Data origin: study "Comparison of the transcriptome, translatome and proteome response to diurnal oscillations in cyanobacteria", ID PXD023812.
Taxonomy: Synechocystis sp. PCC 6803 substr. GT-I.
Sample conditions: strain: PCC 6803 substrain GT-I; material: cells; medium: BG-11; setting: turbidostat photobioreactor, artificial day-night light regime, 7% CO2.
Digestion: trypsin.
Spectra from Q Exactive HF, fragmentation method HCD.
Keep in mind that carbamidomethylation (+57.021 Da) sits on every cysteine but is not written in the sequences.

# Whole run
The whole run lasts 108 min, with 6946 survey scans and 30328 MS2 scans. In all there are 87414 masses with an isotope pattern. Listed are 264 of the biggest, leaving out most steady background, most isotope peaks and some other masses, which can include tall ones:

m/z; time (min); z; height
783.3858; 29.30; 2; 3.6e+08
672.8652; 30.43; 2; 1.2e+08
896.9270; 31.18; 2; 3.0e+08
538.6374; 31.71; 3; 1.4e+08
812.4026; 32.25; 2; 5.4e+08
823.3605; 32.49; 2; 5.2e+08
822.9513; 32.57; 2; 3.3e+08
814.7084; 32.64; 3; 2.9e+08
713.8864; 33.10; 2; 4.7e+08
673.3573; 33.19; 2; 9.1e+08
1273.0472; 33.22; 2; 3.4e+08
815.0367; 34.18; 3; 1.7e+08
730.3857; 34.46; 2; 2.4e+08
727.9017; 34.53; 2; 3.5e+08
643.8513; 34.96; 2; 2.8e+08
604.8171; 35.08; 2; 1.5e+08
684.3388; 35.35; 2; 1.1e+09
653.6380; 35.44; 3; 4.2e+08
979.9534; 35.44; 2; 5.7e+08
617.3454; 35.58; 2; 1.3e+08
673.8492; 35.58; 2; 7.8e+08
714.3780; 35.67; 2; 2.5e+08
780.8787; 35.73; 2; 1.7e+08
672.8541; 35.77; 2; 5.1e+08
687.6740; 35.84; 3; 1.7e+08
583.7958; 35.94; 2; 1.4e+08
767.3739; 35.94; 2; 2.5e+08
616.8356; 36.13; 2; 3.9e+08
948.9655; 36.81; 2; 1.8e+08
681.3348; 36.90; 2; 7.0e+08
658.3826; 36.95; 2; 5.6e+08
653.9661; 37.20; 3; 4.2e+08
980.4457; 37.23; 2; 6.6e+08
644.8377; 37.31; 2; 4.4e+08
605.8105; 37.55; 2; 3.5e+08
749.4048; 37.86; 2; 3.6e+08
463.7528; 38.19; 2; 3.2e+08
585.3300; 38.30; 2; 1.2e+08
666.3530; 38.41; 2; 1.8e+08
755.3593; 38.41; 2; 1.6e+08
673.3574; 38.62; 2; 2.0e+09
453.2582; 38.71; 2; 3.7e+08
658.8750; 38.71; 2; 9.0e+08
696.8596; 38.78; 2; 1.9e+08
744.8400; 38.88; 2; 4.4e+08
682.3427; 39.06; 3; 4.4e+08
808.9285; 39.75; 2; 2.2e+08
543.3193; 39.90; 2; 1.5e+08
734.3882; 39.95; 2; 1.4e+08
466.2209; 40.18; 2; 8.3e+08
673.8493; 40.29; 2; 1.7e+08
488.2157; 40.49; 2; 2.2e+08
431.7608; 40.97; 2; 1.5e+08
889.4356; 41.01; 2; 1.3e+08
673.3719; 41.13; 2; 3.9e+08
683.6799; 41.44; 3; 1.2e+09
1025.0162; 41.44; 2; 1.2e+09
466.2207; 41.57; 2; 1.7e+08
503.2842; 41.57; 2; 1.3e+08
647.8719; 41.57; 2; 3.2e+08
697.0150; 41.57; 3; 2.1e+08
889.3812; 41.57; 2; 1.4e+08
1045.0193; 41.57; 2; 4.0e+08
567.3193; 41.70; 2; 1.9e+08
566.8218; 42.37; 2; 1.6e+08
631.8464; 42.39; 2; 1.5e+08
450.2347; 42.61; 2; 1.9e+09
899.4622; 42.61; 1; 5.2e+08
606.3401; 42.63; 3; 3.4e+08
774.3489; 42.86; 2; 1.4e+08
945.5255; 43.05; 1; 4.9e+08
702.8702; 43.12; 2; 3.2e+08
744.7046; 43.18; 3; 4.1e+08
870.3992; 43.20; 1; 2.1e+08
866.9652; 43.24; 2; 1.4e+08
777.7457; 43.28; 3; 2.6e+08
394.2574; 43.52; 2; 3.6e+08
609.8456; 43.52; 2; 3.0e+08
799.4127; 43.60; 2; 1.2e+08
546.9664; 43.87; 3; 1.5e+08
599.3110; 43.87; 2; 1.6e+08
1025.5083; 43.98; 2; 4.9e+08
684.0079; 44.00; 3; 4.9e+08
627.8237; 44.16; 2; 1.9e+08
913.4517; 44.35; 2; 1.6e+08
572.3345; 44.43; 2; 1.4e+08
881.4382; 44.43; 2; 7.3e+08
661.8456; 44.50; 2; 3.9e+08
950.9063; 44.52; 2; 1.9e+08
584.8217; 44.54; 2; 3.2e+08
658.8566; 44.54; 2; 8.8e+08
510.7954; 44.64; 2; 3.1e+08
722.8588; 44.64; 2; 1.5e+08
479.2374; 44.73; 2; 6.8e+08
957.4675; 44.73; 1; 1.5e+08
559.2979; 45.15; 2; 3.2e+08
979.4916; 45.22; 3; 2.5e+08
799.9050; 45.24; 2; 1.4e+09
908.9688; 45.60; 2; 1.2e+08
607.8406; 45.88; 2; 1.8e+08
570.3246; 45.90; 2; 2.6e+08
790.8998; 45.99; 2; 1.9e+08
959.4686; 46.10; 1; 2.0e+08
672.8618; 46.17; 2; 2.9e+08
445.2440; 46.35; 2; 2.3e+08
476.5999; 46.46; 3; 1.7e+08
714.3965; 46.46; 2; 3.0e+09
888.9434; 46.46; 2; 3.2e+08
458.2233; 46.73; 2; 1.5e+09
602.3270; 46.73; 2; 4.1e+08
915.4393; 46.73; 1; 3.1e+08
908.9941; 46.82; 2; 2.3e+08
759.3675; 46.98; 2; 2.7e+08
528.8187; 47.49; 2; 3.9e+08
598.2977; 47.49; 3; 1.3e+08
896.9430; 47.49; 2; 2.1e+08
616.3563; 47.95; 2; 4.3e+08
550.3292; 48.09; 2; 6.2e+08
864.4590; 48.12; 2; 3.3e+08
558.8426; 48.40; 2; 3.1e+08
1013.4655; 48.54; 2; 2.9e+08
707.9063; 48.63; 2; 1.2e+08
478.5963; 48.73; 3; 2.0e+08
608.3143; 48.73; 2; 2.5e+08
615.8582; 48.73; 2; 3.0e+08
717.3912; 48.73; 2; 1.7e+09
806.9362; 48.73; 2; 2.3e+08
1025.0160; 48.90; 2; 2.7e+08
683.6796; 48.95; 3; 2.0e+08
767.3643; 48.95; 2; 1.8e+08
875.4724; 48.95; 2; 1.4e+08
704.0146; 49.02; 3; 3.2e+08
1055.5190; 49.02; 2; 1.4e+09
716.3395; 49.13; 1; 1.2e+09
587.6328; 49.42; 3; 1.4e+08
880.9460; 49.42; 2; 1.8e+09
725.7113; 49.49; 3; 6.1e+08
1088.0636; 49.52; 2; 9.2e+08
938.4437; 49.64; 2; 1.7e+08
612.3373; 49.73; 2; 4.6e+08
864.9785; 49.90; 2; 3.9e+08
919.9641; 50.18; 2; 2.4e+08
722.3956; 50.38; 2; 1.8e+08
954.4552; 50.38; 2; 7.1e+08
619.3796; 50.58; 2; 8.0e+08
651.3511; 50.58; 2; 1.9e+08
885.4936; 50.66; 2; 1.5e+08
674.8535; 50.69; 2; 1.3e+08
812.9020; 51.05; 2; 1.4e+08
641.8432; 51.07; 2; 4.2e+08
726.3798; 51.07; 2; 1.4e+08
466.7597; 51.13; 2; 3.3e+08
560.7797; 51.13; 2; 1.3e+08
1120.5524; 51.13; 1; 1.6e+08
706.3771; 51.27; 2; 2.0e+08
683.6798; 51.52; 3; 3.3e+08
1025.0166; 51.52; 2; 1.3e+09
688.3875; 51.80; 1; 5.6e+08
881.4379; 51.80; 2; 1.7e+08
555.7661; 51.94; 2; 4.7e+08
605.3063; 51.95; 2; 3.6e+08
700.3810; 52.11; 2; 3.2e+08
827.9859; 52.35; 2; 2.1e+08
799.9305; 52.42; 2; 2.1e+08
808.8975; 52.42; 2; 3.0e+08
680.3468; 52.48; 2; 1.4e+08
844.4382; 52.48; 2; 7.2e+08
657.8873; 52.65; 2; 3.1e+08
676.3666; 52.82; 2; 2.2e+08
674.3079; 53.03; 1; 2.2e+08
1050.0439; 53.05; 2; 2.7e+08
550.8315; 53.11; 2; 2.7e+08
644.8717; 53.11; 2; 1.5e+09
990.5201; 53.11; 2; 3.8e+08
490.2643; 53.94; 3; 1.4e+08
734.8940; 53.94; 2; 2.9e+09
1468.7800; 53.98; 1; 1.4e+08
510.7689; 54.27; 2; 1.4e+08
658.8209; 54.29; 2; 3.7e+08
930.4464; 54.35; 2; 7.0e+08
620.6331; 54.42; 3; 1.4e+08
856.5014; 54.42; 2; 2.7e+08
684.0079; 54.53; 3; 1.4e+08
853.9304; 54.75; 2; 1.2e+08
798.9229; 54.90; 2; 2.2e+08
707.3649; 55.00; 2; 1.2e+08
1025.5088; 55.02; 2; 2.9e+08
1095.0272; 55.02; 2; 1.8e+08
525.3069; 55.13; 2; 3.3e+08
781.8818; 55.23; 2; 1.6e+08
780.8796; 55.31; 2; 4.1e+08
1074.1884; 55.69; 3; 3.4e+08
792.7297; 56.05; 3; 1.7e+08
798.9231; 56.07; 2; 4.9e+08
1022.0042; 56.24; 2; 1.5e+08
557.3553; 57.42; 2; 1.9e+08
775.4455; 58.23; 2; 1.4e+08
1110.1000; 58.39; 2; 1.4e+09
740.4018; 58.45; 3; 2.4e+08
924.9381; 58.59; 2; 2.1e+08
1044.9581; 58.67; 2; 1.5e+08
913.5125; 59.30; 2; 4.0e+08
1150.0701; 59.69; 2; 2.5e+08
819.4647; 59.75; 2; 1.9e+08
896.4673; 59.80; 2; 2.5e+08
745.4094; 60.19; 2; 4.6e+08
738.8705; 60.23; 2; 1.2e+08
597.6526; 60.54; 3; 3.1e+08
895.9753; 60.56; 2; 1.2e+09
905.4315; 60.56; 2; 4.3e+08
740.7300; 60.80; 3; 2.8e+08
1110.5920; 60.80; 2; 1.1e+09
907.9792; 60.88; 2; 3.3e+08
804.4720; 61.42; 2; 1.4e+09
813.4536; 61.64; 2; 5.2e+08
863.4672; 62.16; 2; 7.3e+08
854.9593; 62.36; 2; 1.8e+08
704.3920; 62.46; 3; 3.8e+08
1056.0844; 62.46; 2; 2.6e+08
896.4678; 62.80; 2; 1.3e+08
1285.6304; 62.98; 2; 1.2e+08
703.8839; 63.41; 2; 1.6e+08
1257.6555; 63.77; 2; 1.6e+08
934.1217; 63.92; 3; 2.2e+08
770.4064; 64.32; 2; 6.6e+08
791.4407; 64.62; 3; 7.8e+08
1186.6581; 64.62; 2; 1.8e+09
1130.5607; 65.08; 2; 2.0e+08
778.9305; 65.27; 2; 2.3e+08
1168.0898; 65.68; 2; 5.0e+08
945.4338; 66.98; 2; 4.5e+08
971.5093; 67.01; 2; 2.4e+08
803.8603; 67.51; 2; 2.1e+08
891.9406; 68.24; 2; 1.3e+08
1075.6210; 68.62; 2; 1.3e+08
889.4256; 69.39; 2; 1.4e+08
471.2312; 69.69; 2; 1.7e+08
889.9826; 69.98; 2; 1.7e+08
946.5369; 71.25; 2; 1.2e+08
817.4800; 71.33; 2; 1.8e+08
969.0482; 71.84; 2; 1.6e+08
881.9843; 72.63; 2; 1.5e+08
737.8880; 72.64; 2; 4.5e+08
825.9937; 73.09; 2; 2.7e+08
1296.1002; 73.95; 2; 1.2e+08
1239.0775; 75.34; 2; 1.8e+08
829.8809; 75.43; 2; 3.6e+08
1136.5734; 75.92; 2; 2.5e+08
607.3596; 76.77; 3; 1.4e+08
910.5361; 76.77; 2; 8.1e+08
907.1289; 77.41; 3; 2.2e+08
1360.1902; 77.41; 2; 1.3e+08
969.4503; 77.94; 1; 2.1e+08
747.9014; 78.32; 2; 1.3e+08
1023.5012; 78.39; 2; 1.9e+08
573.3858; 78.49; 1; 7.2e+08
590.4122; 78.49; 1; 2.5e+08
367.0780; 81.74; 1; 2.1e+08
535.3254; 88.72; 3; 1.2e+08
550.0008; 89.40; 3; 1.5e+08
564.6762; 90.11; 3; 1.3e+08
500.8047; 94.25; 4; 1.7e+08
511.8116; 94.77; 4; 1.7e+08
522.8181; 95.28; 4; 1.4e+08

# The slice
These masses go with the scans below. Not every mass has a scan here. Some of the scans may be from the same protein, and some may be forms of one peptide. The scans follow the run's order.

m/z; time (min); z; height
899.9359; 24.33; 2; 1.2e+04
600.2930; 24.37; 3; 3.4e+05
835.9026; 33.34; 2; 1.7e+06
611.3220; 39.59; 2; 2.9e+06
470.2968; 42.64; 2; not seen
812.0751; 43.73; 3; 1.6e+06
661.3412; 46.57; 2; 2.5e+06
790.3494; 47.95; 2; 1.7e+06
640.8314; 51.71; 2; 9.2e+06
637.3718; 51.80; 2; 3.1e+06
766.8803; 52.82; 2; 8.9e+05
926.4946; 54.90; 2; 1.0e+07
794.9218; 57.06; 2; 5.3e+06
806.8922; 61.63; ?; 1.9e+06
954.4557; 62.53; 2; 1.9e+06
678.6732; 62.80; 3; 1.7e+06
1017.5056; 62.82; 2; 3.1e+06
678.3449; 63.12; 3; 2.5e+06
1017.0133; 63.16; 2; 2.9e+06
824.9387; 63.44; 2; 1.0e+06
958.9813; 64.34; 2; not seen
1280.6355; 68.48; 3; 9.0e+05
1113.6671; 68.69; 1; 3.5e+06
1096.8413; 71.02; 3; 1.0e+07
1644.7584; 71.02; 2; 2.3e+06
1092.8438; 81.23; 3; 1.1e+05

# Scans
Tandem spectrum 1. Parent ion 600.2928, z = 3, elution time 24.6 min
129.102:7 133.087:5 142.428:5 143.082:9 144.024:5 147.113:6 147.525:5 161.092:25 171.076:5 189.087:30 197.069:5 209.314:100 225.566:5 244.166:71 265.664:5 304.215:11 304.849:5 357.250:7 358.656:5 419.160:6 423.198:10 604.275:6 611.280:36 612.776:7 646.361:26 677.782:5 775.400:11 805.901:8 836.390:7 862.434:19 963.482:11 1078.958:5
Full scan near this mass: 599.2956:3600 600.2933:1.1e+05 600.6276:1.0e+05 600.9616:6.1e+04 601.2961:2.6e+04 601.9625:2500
Proposed peptides: {"STVDHAPQTSEAM[Oxidation]AIPK": 0.99}
Source protein: 47 kD protein (slr0609, P74756)
Explained peaks:
129.102  y(1)-H2O
147.113  y(1)
161.092  a(2)
171.076  b(2)-H2O
189.087  b(2)
244.166  y(2)
357.250  y(3)
419.160  internal-EAM[Oxidation]A
423.198  internal-VDHA
611.280  b(6)
612.776  b(12)^2+
646.361  y(6)
677.782  b(13)-NH3^2+
775.400  y(7)
805.901  y(15)^2+
836.390  b(8)
862.434  y(8)
963.482  y(9)

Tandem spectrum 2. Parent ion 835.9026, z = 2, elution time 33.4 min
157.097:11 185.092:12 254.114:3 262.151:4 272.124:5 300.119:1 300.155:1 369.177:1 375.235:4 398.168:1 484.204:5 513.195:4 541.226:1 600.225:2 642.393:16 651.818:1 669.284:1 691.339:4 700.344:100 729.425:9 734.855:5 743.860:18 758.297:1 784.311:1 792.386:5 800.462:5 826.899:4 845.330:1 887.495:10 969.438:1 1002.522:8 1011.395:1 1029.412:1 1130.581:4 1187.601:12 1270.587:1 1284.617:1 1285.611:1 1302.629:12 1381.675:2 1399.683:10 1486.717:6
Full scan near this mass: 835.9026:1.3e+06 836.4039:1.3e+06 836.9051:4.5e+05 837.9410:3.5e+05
Proposed peptides: {"EVAVDTETMGLNPHR picked at isotope +2": 0.35, "none of these": 0.65}
Source protein: Ribonuclease D (rnd, Q55641), if the peptide is right
Explained peaks:
300.155  b(3)
1270.587  y(11)

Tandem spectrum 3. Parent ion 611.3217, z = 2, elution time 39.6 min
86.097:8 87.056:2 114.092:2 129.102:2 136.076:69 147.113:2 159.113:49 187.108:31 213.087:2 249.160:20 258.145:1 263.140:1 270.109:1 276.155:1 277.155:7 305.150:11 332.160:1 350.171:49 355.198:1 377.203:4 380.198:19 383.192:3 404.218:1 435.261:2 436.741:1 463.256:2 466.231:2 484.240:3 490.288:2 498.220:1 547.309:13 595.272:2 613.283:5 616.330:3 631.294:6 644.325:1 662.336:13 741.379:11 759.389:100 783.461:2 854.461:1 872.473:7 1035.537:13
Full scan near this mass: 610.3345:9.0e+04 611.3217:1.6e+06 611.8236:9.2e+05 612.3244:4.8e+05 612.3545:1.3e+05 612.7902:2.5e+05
Proposed peptides: {"SVYLPN[Deamidated]GLTEK": 0.99}
Source protein: Slr1066 protein (slr1066, P72902)
Explained peaks:
86.097  Imm-L/I
129.102  y(1)-H2O
136.076  Imm-Y
147.113  y(1)
159.113  a(2)
187.108  b(2)
213.087  internal-PN[Deamidated]
249.160  internal-YL-CO
258.145  y(2)-H2O
263.140  internal-VY
270.109  internal-PN[Deamidated]G
276.155  y(2)
277.155  internal-YL
332.160  b(3)-H2O
350.171  b(3)
377.203  y(3)
380.198  y(7)^2+
383.192  internal-LPN[Deamidated]G
435.261  a(4)
436.741  y(8)^2+
463.256  b(4)
484.240  internal-PN[Deamidated]GLT
490.288  y(4)
547.309  y(5)
613.283  internal-PN[Deamidated]GLTE
644.325  y(6)-H2O
662.336  y(6)
741.379  y(7)-H2O
759.389  y(7)
854.461  y(8)-H2O
872.473  y(8)
1035.537  y(9)

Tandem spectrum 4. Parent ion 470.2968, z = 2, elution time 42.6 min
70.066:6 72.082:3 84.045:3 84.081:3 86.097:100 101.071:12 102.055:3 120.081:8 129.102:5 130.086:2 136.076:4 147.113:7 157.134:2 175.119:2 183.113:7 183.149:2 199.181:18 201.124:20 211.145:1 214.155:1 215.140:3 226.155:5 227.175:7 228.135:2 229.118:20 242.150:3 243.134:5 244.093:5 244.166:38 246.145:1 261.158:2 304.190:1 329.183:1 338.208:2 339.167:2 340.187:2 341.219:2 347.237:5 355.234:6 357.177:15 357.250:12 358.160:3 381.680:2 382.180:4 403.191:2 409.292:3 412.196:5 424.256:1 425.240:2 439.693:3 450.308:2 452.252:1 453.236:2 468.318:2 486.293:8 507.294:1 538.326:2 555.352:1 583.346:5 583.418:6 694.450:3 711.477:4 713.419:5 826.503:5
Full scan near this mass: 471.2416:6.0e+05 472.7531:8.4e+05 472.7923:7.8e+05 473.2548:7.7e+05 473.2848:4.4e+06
Proposed peptides: {"LDQLLLPK": 0.90}
Source protein: Slr6049 protein (slr6049, Q6YRV5)
Explained peaks:
70.066  Imm-P
84.045  Imm-Q-NH3
84.081  Imm-K-NH3
86.097  Imm-L/I
101.071  Imm-Q
129.102  y(1)-H2O
130.086  y(1)-NH3
147.113  y(1)
183.149  internal-LP-CO
199.181  internal-LL-CO
201.124  a(2)
211.145  internal-LP
214.155  internal-QL-CO
226.155  y(2)-H2O
227.175  internal-LL
229.118  b(2)
242.150  internal-QL
244.093  internal-DQ
244.166  y(2)
329.183  a(3)
339.167  b(3)-H2O
355.234  internal-QLL
357.177  b(3)
357.250  y(3)
452.252  b(4)-H2O
453.236  b(4)-NH3
468.318  internal-QLLL
555.352  a(5)
583.346  b(5)
583.418  y(5)
694.450  y(6)-NH3
711.477  y(6)
826.503  y(7)

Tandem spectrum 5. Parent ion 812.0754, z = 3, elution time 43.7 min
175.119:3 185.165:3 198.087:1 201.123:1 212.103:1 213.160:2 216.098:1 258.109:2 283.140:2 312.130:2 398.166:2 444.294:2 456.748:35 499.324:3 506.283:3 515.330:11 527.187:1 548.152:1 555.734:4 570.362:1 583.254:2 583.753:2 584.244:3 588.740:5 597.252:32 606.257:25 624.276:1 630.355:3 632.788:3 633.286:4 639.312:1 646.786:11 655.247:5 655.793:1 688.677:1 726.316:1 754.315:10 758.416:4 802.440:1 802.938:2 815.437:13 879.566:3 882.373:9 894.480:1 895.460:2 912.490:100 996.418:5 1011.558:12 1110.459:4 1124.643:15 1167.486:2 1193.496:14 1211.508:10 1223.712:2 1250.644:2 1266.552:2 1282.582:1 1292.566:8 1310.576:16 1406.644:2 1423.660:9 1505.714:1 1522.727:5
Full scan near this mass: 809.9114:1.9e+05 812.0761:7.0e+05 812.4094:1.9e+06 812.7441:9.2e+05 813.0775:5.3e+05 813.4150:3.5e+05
Proposed peptides: {"[Gln->pyro-Glu]-QYDHQVQNNTVIVPGGADAAVVR": 0.99}
Source protein: Phosphoribosylformylglycinamidine synthase subunit PurL (purL, P72644)
Explained peaks:
175.119  y(1)
185.165  internal-VI-CO
198.087  internal-NT-H2O
201.123  internal-TV
212.103  internal-PGG
213.160  internal-VI
216.098  internal-NT
258.109  internal-ADA
283.140  internal-PGGA
398.166  internal-PGGAD
444.294  y(4)
456.748  y(10)^2+
506.283  y(11)^2+
515.330  y(5)
527.187  b(4)
555.734  b(9)^2+
597.252  b(10)-H2O^2+
606.257  b(10)^2+
630.355  y(6)
646.786  b(11)-H2O^2+
655.247  b(5)
655.793  b(11)^2+
726.316  a(6)
754.315  b(6)
758.416  y(8)
815.437  y(9)
882.373  b(7)
894.480  y(10)-H2O
895.460  y(10)-NH3
912.490  y(10)
996.418  b(8)
1011.558  y(11)
1110.459  b(9)
1124.643  y(12)
1193.496  b(10)-H2O
1211.508  b(10)
1223.712  y(13)
1282.582  a(11)
1292.566  b(11)-H2O
1310.576  b(11)
1406.644  b(12)-NH3
1423.660  b(12)
1505.714  b(13)-NH3
1522.727  b(13)

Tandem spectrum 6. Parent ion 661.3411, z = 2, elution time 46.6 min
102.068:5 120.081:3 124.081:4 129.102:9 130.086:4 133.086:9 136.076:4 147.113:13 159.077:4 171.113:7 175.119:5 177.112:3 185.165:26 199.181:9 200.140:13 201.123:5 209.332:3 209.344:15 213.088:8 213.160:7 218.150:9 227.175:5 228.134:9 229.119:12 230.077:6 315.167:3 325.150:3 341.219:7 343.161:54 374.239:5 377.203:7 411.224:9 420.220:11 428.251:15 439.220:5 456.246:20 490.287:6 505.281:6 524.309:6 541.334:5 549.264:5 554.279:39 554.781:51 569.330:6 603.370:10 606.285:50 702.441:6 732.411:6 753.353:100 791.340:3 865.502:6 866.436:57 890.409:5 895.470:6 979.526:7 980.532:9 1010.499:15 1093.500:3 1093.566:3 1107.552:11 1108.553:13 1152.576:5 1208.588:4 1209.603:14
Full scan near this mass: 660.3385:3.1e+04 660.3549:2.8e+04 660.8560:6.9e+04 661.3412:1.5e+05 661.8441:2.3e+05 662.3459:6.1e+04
Proposed peptides: {"LDNLLFGESASR": 0.99}
Source protein: Phosphoribosylformylglycinamidine synthase subunit PurL (purL, P72644)
Explained peaks:
120.081  Imm-F
159.077  internal-SA
175.119  y(1)
199.181  internal-LL-CO
200.140  internal-NL-CO
201.123  a(2)
227.175  internal-LL
228.134  internal-NL
229.119  b(2)
230.077  internal-DN
315.167  a(3)
325.150  b(3)-H2O
341.219  internal-NLL
343.161  b(3)
420.220  y(4)
428.251  a(4)
439.220  b(4)-NH3
456.246  b(4)
541.334  a(5)
549.264  y(5)
569.330  b(5)
606.285  y(6)
753.353  y(7)
866.436  y(8)
979.526  y(9)
980.532  y(9) iso1
1093.566  y(10)
1208.588  y(11)

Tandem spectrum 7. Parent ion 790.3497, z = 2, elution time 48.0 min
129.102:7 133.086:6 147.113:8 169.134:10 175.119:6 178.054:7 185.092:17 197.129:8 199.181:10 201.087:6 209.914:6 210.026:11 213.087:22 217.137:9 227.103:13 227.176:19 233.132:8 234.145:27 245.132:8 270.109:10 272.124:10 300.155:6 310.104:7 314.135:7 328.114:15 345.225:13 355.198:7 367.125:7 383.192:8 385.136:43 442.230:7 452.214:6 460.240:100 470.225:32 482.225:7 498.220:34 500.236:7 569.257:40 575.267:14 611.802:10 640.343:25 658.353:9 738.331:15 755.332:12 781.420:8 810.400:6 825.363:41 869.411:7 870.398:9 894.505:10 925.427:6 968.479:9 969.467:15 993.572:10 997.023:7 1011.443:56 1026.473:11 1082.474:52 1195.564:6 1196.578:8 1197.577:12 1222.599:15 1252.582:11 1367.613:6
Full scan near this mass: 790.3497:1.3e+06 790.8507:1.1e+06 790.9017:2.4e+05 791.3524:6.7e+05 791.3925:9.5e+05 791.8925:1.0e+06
Proposed peptides: {"DPDGLAWSYDPESK": 0.99}
Source protein: Slr0637 protein (slr0637, Q55715)
Explained peaks:
129.102  y(1)-H2O
147.113  y(1)
185.092  a(2)
213.087  b(2)
227.103  internal-PE
234.145  y(2)
270.109  internal-PDG
310.104  b(3)-H2O
314.135  internal-PES
328.114  b(3)
367.125  b(4)-H2O
383.192  internal-PDGL
385.136  b(4)
442.230  y(4)-H2O
460.240  y(4)
470.225  a(5)
498.220  b(5)
569.257  b(6)
575.267  y(5)
738.331  y(6)
755.332  b(7)
825.363  y(7)
1011.443  y(8)
1082.474  y(9)
1195.564  y(10)
1252.582  y(11)
1367.613  y(12)

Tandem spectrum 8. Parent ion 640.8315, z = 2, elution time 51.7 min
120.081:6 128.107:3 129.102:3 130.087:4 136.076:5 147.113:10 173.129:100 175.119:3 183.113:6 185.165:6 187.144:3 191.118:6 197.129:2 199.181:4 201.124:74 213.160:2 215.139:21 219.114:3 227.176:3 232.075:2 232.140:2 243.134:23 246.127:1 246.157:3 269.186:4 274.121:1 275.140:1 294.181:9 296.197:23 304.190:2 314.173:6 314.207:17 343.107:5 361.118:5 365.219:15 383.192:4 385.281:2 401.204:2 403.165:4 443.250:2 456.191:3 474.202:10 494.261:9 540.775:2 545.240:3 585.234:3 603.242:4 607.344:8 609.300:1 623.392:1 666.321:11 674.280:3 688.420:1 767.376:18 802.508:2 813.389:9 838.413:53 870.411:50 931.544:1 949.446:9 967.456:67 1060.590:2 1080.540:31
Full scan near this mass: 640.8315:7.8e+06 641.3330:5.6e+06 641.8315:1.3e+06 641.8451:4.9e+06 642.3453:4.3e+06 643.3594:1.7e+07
Proposed peptides: {"SLIEACLEAFK": 0.99}
Source protein: Phosphoribosylformylglycinamidine synthase subunit PurL (purL, P72644)
Explained peaks:
120.081  Imm-F
129.102  y(1)-H2O
130.087  y(1)-NH3
147.113  y(1)
173.129  a(2)
183.113  b(2)-H2O
191.118  internal-AF-CO
199.181  internal-LI-CO
201.124  b(2)
215.139  internal-IE-CO
219.114  internal-AF
227.176  internal-LI
232.075  internal-AC
243.134  internal-IE
246.127  internal-CL-CO
274.121  internal-CL
294.181  y(2)
296.197  b(3)-H2O
314.173  internal-IEA
314.207  b(3)
343.107  internal-EAC-H2O
361.118  internal-EAC
365.219  y(3)
403.165  internal-CLE
443.250  b(4)
474.202  internal-IEAC
494.261  y(4)
540.775  y(9)^2+
607.344  y(5)
767.376  y(6)
838.413  y(7)
949.446  y(8)-H2O
967.456  y(8)
1080.540  y(9)

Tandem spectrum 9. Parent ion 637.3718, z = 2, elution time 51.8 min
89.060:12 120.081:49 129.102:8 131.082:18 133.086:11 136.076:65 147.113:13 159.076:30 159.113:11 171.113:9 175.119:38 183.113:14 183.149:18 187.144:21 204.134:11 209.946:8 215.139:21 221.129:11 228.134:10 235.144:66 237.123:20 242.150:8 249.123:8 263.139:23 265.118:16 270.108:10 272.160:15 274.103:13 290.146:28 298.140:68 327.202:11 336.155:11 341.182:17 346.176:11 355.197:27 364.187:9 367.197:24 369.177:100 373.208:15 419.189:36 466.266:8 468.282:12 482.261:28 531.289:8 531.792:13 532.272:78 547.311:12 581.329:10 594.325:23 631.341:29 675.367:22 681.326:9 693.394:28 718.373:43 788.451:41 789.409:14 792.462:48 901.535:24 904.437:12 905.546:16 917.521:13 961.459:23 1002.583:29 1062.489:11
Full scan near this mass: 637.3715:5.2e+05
Proposed peptides: {"SALTLIQSELAK": 0.99}
Source protein: Slr0637 protein (slr0637, Q55715)
Explained peaks:
129.102  y(1)-H2O
131.082  a(2)
147.113  y(1)
159.076  b(2)
272.160  b(3)
355.197  b(4)-H2O
373.208  b(4)
468.282  b(5)-H2O
547.311  y(5)
675.367  y(6)
788.451  y(7)
901.535  y(8)
1002.583  y(9)

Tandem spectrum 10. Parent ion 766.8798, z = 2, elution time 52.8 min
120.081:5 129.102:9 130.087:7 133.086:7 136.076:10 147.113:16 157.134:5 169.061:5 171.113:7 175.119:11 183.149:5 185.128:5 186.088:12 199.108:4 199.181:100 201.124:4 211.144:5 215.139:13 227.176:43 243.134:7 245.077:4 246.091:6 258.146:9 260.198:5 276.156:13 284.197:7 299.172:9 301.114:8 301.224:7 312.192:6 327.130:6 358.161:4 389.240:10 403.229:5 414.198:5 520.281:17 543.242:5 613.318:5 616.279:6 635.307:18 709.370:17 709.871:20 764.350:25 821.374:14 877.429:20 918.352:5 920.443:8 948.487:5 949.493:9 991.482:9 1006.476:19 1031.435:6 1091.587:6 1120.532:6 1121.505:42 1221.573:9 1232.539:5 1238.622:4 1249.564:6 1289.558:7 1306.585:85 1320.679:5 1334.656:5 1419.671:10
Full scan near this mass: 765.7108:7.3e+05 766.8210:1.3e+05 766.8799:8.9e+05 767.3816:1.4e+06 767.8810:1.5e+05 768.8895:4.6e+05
Proposed peptides: {"ILGQDELEDMIEK": 0.99}
Source protein: 33 kDa chaperonin (hslO, P73910)
Explained peaks:
129.102  y(1)-H2O
130.087  y(1)-NH3
147.113  y(1)
171.113  internal-LG
186.088  internal-GQ
199.181  a(2)
215.139  internal-EL-CO
227.176  b(2)
243.134  internal-EL
245.077  internal-DE
258.146  y(2)-H2O
276.156  y(2)
284.197  b(3)
299.172  internal-LGQ
301.114  internal-GQD
358.161  internal-DEL
389.240  y(3)
414.198  internal-LGQD
520.281  y(4)
616.279  y(10)-H2O^2+
635.307  y(5)
764.350  y(6)
877.429  y(7)
1006.476  y(8)
1121.505  y(9)
1232.539  y(10)-NH3
1249.564  y(10)
1289.558  y(11)-NH3
1306.585  y(11)
1419.671  y(12)

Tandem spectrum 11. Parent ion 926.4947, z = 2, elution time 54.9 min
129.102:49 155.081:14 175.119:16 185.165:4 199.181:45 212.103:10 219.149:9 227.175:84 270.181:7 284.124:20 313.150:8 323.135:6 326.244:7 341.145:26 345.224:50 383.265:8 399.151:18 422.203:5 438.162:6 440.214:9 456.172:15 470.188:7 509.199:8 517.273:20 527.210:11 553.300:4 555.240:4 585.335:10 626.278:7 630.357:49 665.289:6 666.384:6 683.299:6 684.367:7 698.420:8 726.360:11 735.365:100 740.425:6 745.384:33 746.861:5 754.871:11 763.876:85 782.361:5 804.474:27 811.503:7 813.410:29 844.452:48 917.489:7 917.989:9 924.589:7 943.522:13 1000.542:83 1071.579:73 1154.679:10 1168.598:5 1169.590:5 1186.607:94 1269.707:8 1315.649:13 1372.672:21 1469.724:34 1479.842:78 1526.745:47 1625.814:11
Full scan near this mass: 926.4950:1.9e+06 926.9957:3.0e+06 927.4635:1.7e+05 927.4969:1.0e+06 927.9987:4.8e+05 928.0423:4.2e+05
Proposed peptides: {"ILVGPGEN[Deamidated]AGVVDLGDGLR": 0.99}
Source protein: Phosphoribosylformylglycinamidine synthase subunit PurL (purL, P72644)
Explained peaks:
155.081  internal-GP
175.119  y(1)
199.181  a(2)
212.103  internal-GPG
227.175  b(2)
270.181  internal-LVG
284.124  internal-PGE
326.244  b(3)
341.145  internal-GPGE
345.224  y(3)
383.265  b(4)
399.151  internal-PGEN[Deamidated]
470.188  internal-PGEN[Deamidated]A
517.273  y(5)
527.210  internal-PGEN[Deamidated]AG
630.357  y(6)
666.384  b(7)
726.360  y(15)-H2O^2+
735.365  y(15)^2+
745.384  y(7)
754.871  y(16)-H2O^2+
763.876  y(16)^2+
813.410  y(17)^2+
844.452  y(8)
917.489  prec-H2O^2+
917.989  prec-NH3^2+
943.522  y(9)
1000.542  y(10)
1071.579  y(11)
1168.598  y(12)-H2O
1169.590  y(12)-NH3
1186.607  y(12)
1315.649  y(13)
1372.672  y(14)
1469.724  y(15)
1526.745  y(16)
1625.814  y(17)

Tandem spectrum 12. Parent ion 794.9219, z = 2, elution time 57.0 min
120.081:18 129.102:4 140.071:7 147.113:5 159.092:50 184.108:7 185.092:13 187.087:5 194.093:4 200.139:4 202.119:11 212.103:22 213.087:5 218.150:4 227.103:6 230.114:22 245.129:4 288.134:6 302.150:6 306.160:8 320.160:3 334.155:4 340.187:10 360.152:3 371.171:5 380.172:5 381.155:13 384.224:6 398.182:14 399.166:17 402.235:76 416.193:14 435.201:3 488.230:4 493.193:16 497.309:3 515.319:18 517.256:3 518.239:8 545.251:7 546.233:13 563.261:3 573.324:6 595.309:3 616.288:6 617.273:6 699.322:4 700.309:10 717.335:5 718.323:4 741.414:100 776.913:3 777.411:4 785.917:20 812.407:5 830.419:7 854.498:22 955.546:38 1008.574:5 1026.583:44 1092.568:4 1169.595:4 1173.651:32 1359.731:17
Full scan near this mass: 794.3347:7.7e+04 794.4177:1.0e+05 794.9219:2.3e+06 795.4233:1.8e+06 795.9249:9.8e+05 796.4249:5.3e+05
Proposed peptides: {"QTWFATLPELPSAK": 0.99}
Source protein: Aspartyl/glutamyl-tRNA(Asn/Gln) amidotransferase subunit B (gatB, P74215)
Explained peaks:
120.081  Imm-F
129.102  y(1)-H2O
147.113  y(1)
159.092  Imm-W
185.092  internal-PS
200.139  y(2)-H2O
202.119  a(2)
212.103  b(2)-H2O
213.087  b(2)-NH3
218.150  y(2)
227.103  internal-PE
230.114  b(2)
288.134  internal-TW
302.150  internal-FAT-H2O
306.160  internal-WF-CO
320.160  internal-FAT
334.155  internal-WF
340.187  internal-LPE
384.224  y(4)-H2O
398.182  b(3)-H2O
399.166  b(3)-NH3
402.235  y(4)
416.193  b(3)
435.201  internal-TWF
497.309  y(5)-H2O
515.319  y(5)
545.251  b(4)-H2O
546.233  b(4)-NH3
563.261  b(4)
595.309  internal-PELPSA
616.288  b(5)-H2O
617.273  b(5)-NH3
717.335  b(6)-H2O
718.323  b(6)-NH3
741.414  y(7)
785.917  prec-H2O^2+
830.419  b(7)-H2O
854.498  y(8)
955.546  y(9)
1008.574  y(10)-H2O
1026.583  y(10)
1169.595  b(10)-H2O
1173.651  y(11)
1359.731  y(12)

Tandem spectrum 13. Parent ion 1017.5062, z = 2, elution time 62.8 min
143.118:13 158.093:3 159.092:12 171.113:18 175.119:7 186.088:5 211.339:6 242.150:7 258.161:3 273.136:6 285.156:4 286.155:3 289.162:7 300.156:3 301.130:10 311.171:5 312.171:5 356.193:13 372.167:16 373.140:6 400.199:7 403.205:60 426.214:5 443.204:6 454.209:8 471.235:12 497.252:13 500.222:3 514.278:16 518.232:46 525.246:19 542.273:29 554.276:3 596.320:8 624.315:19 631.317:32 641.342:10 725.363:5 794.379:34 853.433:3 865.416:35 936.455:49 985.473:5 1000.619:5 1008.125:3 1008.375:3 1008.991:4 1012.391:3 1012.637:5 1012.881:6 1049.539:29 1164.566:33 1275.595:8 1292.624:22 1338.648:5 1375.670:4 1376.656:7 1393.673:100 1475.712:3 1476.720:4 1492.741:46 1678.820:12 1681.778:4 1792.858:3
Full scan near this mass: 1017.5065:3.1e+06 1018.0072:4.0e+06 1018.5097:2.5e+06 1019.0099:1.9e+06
Proposed peptides: {"AVANWVTQDIAAYLN[Deamidated]NNR": 0.98}
Source protein: Aspartyl/glutamyl-tRNA(Asn/Gln) amidotransferase subunit B (gatB, P74215)
Explained peaks:
143.118  a(2)
158.093  y(1)-NH3
159.092  Imm-W
171.113  b(2)
175.119  y(1)
186.088  internal-AN
242.150  b(3)
258.161  internal-WV-CO
273.136  internal-NW-CO
285.156  internal-VAN
286.155  internal-WV
289.162  y(2)
300.156  internal-DIA
301.130  internal-NW
356.193  b(4)
372.167  internal-ANW
400.199  internal-NWV
403.205  y(3)
471.235  internal-VANW
500.222  y(4)-H2O
514.278  a(5)
518.232  y(4)
525.246  b(5)-NH3
542.273  b(5)
624.315  b(6)-NH3
631.317  y(5)
641.342  b(6)
725.363  b(7)-NH3
794.379  y(6)
865.416  y(7)
936.455  y(8)
985.473  b(9)
1008.991  prec-NH3^2+
1049.539  y(9)
1164.566  y(10)
1275.595  y(11)-NH3
1292.624  y(11)
1375.670  y(12)-H2O
1376.656  y(12)-NH3
1393.673  y(12)
1475.712  y(13)-NH3
1476.720  y(13)-NH3 iso1
1492.741  y(13)
1678.820  y(14)
1792.858  y(15)

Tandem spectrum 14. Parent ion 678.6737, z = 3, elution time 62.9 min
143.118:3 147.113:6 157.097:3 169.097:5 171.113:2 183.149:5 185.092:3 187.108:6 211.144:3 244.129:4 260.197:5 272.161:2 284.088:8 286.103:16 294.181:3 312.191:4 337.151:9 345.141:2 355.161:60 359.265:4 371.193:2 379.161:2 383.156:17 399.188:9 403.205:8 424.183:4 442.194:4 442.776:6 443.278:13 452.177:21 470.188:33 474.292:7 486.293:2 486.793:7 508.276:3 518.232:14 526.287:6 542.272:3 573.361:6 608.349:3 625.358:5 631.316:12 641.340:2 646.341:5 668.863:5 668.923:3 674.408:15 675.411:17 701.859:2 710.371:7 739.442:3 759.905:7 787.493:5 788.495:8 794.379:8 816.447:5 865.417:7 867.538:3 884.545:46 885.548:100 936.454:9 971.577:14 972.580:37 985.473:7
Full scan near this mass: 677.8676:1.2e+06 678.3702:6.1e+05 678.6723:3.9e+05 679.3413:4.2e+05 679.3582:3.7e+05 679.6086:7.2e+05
The same neutral mass as scan 13, at another charge and at about the same time. Shared peaks include that scan's b(6), b(9), y(3), y(4), y(5), y(6), y(7) and y(8).
Proposed peptides: {"AVANWVTQDIAAYLN[Deamidated]NNR": 0.85, "none of these": 0.15}
Source protein: Aspartyl/glutamyl-tRNA(Asn/Gln) amidotransferase subunit B (gatB, P74215)
Explained peaks:
143.118  a(2)
171.113  b(2)
403.205  y(3)
518.232  y(4)
542.272  b(5)
631.316  y(5)
641.340  b(6)
794.379  y(6)
865.417  y(7)
936.454  y(8)
985.473  b(9)

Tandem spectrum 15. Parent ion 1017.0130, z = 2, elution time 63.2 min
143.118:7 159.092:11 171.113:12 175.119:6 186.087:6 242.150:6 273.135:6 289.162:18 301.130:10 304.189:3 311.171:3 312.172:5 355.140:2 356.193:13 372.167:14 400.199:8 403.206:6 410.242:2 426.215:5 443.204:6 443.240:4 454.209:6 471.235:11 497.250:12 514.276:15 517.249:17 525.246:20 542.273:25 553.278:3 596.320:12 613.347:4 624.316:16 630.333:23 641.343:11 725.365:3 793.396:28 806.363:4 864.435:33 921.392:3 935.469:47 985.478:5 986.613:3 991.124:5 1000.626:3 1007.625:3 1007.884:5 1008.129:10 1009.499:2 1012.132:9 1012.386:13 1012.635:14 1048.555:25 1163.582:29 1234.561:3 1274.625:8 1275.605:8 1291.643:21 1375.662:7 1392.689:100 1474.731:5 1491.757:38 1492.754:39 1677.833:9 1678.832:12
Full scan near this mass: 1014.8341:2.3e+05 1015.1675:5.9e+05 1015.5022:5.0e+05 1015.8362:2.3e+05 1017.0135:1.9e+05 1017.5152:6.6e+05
Relative to scan 13, the neutral mass is about 0.99 Da lighter. Recurring here: that scan's b(3), b(4), b(5), b(6), b(9), y(1), y(2) and y(3). Shifted by that mass: that scan's y(4) to 517.249, y(5) to 630.333, y(6) to 793.396, y(7) to 864.435, y(8) to 935.469.
Proposed peptides: {"AVANWVTQDIAAYLNNNR": 0.99}
Source protein: Aspartyl/glutamyl-tRNA(Asn/Gln) amidotransferase subunit B (gatB, P74215)
Explained peaks:
143.118  a(2)
159.092  Imm-W
171.113  b(2)
175.119  y(1)
186.087  internal-AN
242.150  b(3)
273.135  internal-NW-CO
289.162  y(2)
301.130  internal-NW
356.193  b(4)
372.167  internal-ANW
400.199  internal-NWV
403.206  y(3)
471.235  internal-VANW
514.276  a(5)
517.249  y(4)
525.246  b(5)-NH3
542.273  b(5)
613.347  a(6)
624.316  b(6)-NH3
630.333  y(5)
641.343  b(6)
725.365  b(7)-NH3
793.396  y(6)
864.435  y(7)
935.469  y(8)
985.478  b(9)
1048.555  y(9)
1163.582  y(10)
1274.625  y(11)-NH3
1291.643  y(11)
1375.662  y(12)-NH3
1392.689  y(12)
1474.731  y(13)-NH3
1491.757  y(13)
1492.754  y(13) iso1
1677.833  y(14)
1678.832  y(14) iso1

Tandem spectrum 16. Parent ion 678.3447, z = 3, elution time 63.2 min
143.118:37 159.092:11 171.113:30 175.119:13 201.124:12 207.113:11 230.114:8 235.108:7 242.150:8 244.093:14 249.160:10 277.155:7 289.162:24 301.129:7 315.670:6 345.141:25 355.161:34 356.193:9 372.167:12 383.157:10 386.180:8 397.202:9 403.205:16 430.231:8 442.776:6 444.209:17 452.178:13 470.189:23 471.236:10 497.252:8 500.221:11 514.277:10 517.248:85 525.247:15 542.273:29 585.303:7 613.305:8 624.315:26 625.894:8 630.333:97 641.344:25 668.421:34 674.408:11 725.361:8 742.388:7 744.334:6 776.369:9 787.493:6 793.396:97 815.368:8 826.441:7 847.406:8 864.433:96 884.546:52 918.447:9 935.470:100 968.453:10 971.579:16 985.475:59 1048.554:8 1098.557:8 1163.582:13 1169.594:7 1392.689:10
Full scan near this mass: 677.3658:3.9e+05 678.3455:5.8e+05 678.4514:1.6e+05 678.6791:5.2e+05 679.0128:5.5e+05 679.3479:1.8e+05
The same neutral mass as scan 15, in a different charge state and at about the same time. The peaks in common include that scan's y(4), y(5), y(6), y(7), y(8), y(9), y(10) and y(12).
Proposed peptides: {"AVANWVTQDIAAYLNNNR": 0.99}
Source protein: Aspartyl/glutamyl-tRNA(Asn/Gln) amidotransferase subunit B (gatB, P74215)
Explained peaks:
143.118  a(2)
159.092  Imm-W
171.113  b(2)
175.119  y(1)
201.124  internal-VT
207.113  internal-AY-CO
230.114  internal-TQ
235.108  internal-AY
242.150  b(3)
244.093  internal-QD
249.160  internal-YL-CO
277.155  internal-YL
289.162  y(2)
301.129  internal-NW
315.670  y(5)^2+
345.141  internal-TQD
356.193  b(4)
372.167  internal-ANW
386.180  y(3)-NH3
397.202  y(6)^2+
403.205  y(3)
444.209  internal-VTQD
471.236  internal-VANW
500.221  y(4)-NH3
514.277  a(5)
517.248  y(4)
525.247  b(5)-NH3
542.273  b(5)
613.305  y(5)-NH3
624.315  b(6)-NH3
630.333  y(5)
641.344  b(6)
725.361  b(7)-NH3
742.388  b(7)
776.369  y(6)-NH3
793.396  y(6)
847.406  y(7)-NH3
864.433  y(7)
918.447  y(8)-NH3
935.470  y(8)
968.453  b(9)-NH3
985.475  b(9)
1048.554  y(9)
1098.557  b(10)
1163.582  y(10)
1169.594  b(11)
1392.689  y(12)

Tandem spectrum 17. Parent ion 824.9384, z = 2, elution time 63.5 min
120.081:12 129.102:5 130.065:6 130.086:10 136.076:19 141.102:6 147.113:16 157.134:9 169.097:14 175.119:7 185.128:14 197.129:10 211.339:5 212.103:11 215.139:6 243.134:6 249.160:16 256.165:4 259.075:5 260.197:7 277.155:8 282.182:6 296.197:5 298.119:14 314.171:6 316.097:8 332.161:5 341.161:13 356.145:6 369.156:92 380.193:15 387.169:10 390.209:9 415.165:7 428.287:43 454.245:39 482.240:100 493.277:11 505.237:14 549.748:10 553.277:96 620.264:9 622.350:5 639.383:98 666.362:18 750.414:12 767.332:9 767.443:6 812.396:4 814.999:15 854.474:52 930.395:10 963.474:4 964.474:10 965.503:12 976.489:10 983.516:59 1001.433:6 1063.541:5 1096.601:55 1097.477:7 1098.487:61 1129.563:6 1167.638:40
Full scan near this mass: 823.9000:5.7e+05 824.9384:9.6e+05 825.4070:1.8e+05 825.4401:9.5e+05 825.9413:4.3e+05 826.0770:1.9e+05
Proposed peptides: {"[Gln->pyro-Glu]-QWALALESQPNPAIK": 0.99}
Source protein: Uncharacterized protein sll0005 (sll0005, Q55680)
Explained peaks:
129.102  y(1)-H2O
130.086  y(1)-NH3
141.102  internal-PA-CO
147.113  y(1)
157.134  internal-AL-CO
169.097  internal-PA
185.128  internal-AL
212.103  internal-PN
215.139  internal-LE-CO
243.134  internal-LE
256.165  internal-ALA
260.197  y(2)
282.182  internal-PAI
298.119  b(2)
314.171  internal-ALE
341.161  a(3)
369.156  b(3)
380.193  internal-PNPA
428.287  y(4)
454.245  a(4)
482.240  b(4)
493.277  internal-PNPAI
553.277  b(5)
622.350  y(6)-NH3
639.383  y(6)
666.362  b(6)
750.414  y(7)-NH3
767.443  y(7)
854.474  y(8)
965.503  y(9)-H2O
983.516  y(9)
1096.601  y(10)
1167.638  y(11)

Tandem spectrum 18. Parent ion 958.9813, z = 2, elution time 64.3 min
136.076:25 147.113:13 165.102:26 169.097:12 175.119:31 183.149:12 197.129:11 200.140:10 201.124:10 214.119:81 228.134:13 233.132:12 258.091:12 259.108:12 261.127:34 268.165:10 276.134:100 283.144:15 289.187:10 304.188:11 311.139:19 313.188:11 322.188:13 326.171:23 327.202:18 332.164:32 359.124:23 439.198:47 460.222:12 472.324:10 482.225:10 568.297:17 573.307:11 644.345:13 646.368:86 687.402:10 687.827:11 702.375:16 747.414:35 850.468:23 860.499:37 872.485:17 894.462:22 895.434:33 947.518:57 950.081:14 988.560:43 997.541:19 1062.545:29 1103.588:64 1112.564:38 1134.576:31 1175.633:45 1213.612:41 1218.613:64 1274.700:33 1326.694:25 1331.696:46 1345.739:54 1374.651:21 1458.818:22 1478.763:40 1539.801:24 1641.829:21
Proposed peptides: {"FQYFLDN[Deamidated]QLTPNIFR": 0.98}
Source protein: 47 kD protein (slr0609, P74756)
Explained peaks:
136.076  Imm-Y
175.119  y(1)
259.108  b(2)-NH3
276.134  b(2)
322.188  y(2)
439.198  b(3)
646.368  y(5)
747.414  y(6)
860.499  y(7)
988.560  y(8)
1103.588  y(9)
1218.613  y(10)
1331.696  y(11)
1478.763  y(12)
1641.829  y(13)

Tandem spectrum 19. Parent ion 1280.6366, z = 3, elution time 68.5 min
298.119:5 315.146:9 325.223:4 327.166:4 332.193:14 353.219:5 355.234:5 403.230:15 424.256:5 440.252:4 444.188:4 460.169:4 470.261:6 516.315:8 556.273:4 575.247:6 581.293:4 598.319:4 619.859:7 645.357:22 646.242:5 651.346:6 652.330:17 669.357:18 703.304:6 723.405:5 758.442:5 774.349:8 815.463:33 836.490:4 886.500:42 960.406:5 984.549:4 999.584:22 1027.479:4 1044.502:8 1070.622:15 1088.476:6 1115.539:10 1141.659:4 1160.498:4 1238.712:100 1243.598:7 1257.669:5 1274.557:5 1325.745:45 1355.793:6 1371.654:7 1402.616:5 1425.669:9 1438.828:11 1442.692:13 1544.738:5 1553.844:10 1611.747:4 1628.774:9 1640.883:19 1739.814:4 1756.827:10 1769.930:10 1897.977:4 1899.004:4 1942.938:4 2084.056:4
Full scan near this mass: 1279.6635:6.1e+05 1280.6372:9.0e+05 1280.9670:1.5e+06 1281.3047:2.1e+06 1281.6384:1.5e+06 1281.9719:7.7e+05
Proposed peptides: {"QLLDQAPDYAQQAWQWQESDLSPAAIAGIEIAGQK": 0.99}
Source protein: Phosphoribosylformylglycinamidine synthase subunit PurL (purL, P72644)
Explained peaks:
315.146  internal-WQ
327.166  internal-SPAA
332.193  y(3)
353.219  internal-PAAI
355.234  b(3)
403.230  y(4)
424.256  internal-PAAIA
444.188  internal-WQE
460.169  internal-QESD
470.261  b(4)
516.315  y(5)
575.247  internal-PDYAQ
581.293  b(5)-NH3
598.319  b(5)
619.859  y(13)^2+
645.357  y(6)
651.346  b(6)-H2O
652.330  b(6)-NH3
669.357  b(6)
703.304  internal-PDYAQQ
758.442  y(7)
815.463  y(8)
886.500  y(9)
999.584  y(10)
1027.479  b(9)-NH3
1044.502  b(9)
1070.622  y(11)
1115.539  b(10)
1141.659  y(12)
1238.712  y(13)
1243.598  b(11)
1325.745  y(14)
1371.654  b(12)
1425.669  b(13)-NH3
1438.828  y(15)
1442.692  b(13)
1553.844  y(16)
1611.747  b(14)-NH3
1628.774  b(14)
1640.883  y(17)
1739.814  b(15)-NH3
1756.827  b(15)
1769.930  y(18)
1897.977  y(19)
2084.056  y(20)

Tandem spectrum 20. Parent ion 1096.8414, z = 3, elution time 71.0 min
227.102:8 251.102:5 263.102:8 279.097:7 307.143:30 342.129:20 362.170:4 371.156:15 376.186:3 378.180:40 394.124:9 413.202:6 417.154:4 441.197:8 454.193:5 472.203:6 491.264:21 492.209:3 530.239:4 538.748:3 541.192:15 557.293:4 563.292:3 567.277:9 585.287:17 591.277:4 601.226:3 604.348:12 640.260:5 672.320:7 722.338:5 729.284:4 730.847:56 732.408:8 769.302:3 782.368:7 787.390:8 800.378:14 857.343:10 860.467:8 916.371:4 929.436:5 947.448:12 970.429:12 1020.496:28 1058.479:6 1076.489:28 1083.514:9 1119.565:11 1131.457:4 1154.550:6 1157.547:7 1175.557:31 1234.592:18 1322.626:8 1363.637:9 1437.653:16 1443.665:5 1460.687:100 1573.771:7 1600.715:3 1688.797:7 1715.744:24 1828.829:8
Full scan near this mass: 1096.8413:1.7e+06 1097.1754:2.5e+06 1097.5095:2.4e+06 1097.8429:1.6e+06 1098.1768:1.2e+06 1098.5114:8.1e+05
Proposed peptides: {"PSADTLSQFEVFDYDLPEDVCQQLLACK": 0.99}
Source protein: Ribonuclease D (rnd, Q55641)
Explained peaks:
227.102  internal-PE
251.102  internal-DY-CO
263.102  internal-FD
279.097  internal-DY
307.143  y(2)
342.129  internal-PED
362.170  internal-VFD
371.156  b(4)
376.186  internal-FEV
378.180  y(3)
394.124  internal-DYD
417.154  internal-CQQ
441.197  internal-PEDV
454.193  b(5)-H2O
472.203  b(5)
491.264  y(4)
492.209  internal-SQFE
530.239  internal-CQQL
541.192  internal-FDYD
557.293  a(6)
567.277  b(6)-H2O
585.287  b(6)
601.226  internal-PEDVC
604.348  y(5)
672.320  b(7)
722.338  y(12)-NH3^2+
729.284  internal-PEDVCQ
730.847  y(12)^2+
732.408  y(6)
782.368  b(8)-H2O
787.390  y(13)^2+
800.378  b(8)
860.467  y(7)
929.436  b(9)-H2O
947.448  b(9)
1020.496  y(8)
1058.479  b(10)-H2O
1076.489  b(10)
1119.565  y(9)
1157.547  b(11)-H2O
1175.557  b(11)
1234.592  y(10)
1322.626  b(12)
1363.637  y(11)
1437.653  b(13)
1443.665  y(12)-NH3
1460.687  y(12)
1573.771  y(13)
1600.715  b(14)
1688.797  y(14)
1715.744  b(15)
1828.829  b(16)

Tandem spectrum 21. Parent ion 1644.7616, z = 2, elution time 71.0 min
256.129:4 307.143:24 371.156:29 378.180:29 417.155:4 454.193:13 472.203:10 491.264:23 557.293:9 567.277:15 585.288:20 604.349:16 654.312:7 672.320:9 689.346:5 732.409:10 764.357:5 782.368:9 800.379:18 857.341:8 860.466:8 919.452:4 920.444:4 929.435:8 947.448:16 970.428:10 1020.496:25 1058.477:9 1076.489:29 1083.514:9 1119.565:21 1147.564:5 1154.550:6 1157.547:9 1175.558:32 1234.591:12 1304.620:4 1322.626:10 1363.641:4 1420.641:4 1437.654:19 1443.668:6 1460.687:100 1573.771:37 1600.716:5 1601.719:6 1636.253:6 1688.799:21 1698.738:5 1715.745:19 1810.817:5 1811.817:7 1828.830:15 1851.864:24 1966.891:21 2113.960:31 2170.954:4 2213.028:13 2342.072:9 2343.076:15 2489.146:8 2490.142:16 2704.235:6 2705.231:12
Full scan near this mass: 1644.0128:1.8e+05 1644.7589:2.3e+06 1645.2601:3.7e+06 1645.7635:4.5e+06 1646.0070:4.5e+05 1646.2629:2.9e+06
The same neutral mass as scan 20, in a different charge state and at about the same time. Shared peaks include that scan's y(7), y(8), y(9), y(10), y(11), y(12), y(13) and y(14).
Proposed peptides: {"PSADTLSQFEVFDYDLPEDVCQQLLACK": 0.99}
Source protein: Ribonuclease D (rnd, Q55641)
Explained peaks:
256.129  b(3)
307.143  y(2)
371.156  b(4)
378.180  y(3)
417.155  internal-CQQ
454.193  b(5)-H2O
472.203  b(5)
491.264  y(4)
557.293  a(6)
567.277  b(6)-H2O
585.288  b(6)
604.349  y(5)
654.312  b(7)-H2O
672.320  b(7)
732.409  y(6)
782.368  b(8)-H2O
800.379  b(8)
860.466  y(7)
919.452  a(9)
929.435  b(9)-H2O
947.448  b(9)
1020.496  y(8)
1058.477  b(10)-H2O
1076.489  b(10)
1119.565  y(9)
1147.564  a(11)
1157.547  b(11)-H2O
1175.558  b(11)
1234.591  y(10)
1304.620  b(12)-H2O
1322.626  b(12)
1363.641  y(11)
1437.654  b(13)
1443.668  y(12)-NH3
1460.687  y(12)
1573.771  y(13)
1600.716  b(14)
1601.719  b(14) iso1
1636.253  prec-NH3^2+
1688.799  y(14)
1715.745  b(15)
1810.817  b(16)-H2O
1811.817  b(16)-NH3
1828.830  b(16)
1851.864  y(15)
1966.891  y(16)
2113.960  y(17)
2213.028  y(18)
2342.072  y(19)
2343.076  y(19) iso1
2489.146  y(20)
2490.142  y(20) iso1
2704.235  y(22)
2705.231  y(22) iso1

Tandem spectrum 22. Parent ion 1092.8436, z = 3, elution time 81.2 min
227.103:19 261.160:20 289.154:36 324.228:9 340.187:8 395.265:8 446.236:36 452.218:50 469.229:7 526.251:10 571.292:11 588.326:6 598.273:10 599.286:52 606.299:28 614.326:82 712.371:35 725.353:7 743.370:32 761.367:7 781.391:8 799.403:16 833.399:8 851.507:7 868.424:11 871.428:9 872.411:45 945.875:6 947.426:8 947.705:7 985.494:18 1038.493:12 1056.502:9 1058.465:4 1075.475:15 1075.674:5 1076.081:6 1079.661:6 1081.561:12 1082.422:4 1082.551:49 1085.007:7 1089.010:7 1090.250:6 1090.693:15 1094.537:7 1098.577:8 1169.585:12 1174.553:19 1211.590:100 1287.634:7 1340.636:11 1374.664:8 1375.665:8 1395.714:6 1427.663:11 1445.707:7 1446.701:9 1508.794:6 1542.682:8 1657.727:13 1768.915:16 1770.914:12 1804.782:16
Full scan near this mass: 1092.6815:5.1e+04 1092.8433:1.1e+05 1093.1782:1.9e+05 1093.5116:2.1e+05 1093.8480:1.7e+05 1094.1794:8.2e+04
Proposed peptides: {"[Delta:H(2)C(2)]-VYYFISSSTLGDIFDDSEPELEEPAPSSR": 0.90}
Source protein: Slr0637 protein (slr0637, Q55715)
Explained peaks:
227.103  internal-EP
261.160  a(2)
289.154  b(2)
340.187  internal-PEL
446.236  y(4)
452.218  b(3)
469.229  internal-EPEL
571.292  a(4)
598.273  internal-PELEE
599.286  b(4)
606.299  y(11)^2+
614.326  y(6)
712.371  b(5)
725.353  y(7)-H2O
743.370  y(7)
781.391  b(6)-H2O
799.403  b(6)
868.424  b(7)-H2O
872.411  y(8)
985.494  y(9)
1056.502  b(9)-H2O
1169.585  b(10)-H2O
1211.590  y(11)
1340.636  y(12)
1427.663  y(13)
1542.682  y(14)
1657.727  y(15)
1804.782  y(16)

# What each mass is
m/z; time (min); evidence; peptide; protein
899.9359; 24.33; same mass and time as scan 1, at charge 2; STVDHAPQTSEAM[Oxidation]AIPK; 47 kD protein (P74756)
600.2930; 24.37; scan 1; STVDHAPQTSEAM[Oxidation]AIPK; 47 kD protein (P74756)
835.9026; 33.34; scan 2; EVAVDTETMGLNPHR picked at isotope +2 (only a guess); rnd, if the peptide is right
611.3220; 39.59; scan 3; SVYLPN[Deamidated]GLTEK; Slr1066 protein (P72902)
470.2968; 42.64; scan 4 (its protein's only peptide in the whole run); LDQLLLPK; Slr6049 protein (Q6YRV5) (rests on one peptide)
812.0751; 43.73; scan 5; [Gln->pyro-Glu]-QYDHQVQNNTVIVPGGADAAVVR; purL
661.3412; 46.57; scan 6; LDNLLFGESASR; purL
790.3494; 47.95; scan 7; DPDGLAWSYDPESK; Slr0637 protein (Q55715)
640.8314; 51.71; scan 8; SLIEACLEAFK; purL
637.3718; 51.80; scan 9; SALTLIQSELAK; Slr0637 protein (Q55715)
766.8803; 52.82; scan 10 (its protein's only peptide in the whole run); ILGQDELEDMIEK; hslO (rests on one peptide)
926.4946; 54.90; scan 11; ILVGPGEN[Deamidated]AGVVDLGDGLR; purL
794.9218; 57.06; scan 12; QTWFATLPELPSAK; gatB
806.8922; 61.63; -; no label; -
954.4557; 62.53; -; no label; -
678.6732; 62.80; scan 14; AVANWVTQDIAAYLN[Deamidated]NNR; gatB
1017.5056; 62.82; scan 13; AVANWVTQDIAAYLN[Deamidated]NNR; gatB
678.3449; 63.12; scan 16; AVANWVTQDIAAYLNNNR; gatB
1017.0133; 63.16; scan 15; AVANWVTQDIAAYLNNNR; gatB
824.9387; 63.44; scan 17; [Gln->pyro-Glu]-QWALALESQPNPAIK; sll0005
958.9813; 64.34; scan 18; FQYFLDN[Deamidated]QLTPNIFR; 47 kD protein (P74756)
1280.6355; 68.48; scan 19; QLLDQAPDYAQQAWQWQESDLSPAAIAGIEIAGQK; purL
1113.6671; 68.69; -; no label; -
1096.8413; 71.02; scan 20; PSADTLSQFEVFDYDLPEDVCQQLLACK; rnd
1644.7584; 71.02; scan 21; PSADTLSQFEVFDYDLPEDVCQQLLACK; rnd
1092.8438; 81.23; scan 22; [Delta:H(2)C(2)]-VYYFISSSTLGDIFDDSEPELEEPAPSSR; Slr0637 protein (Q55715)

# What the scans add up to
- Scans 1 and 18: 2 peptides of 47 kD protein (slr0609, P74756). These scans cover residues 2-18 and 297-311 of its 383 residues.
- Scans 5, 6, 8, 11 and 19: 5 peptides of Phosphoribosylformylglycinamidine synthase subunit PurL (purL, P72644). These scans cover residues 66-84, 246-256, 376-410, 435-457 and 688-699 of its 768 residues.
- Scans 7, 9 and 22: 3 peptides of Slr0637 protein (slr0637, Q55715). These scans cover residues 113-141, 206-217 and 243-256 of its 261 residues.
- Scans 12, 13, 14, 15 and 16: 2 peptides of Aspartyl/glutamyl-tRNA(Asn/Gln) amidotransferase subunit B (gatB, P74215). These scans cover residues 306-319 and 359-376 of its 495 residues.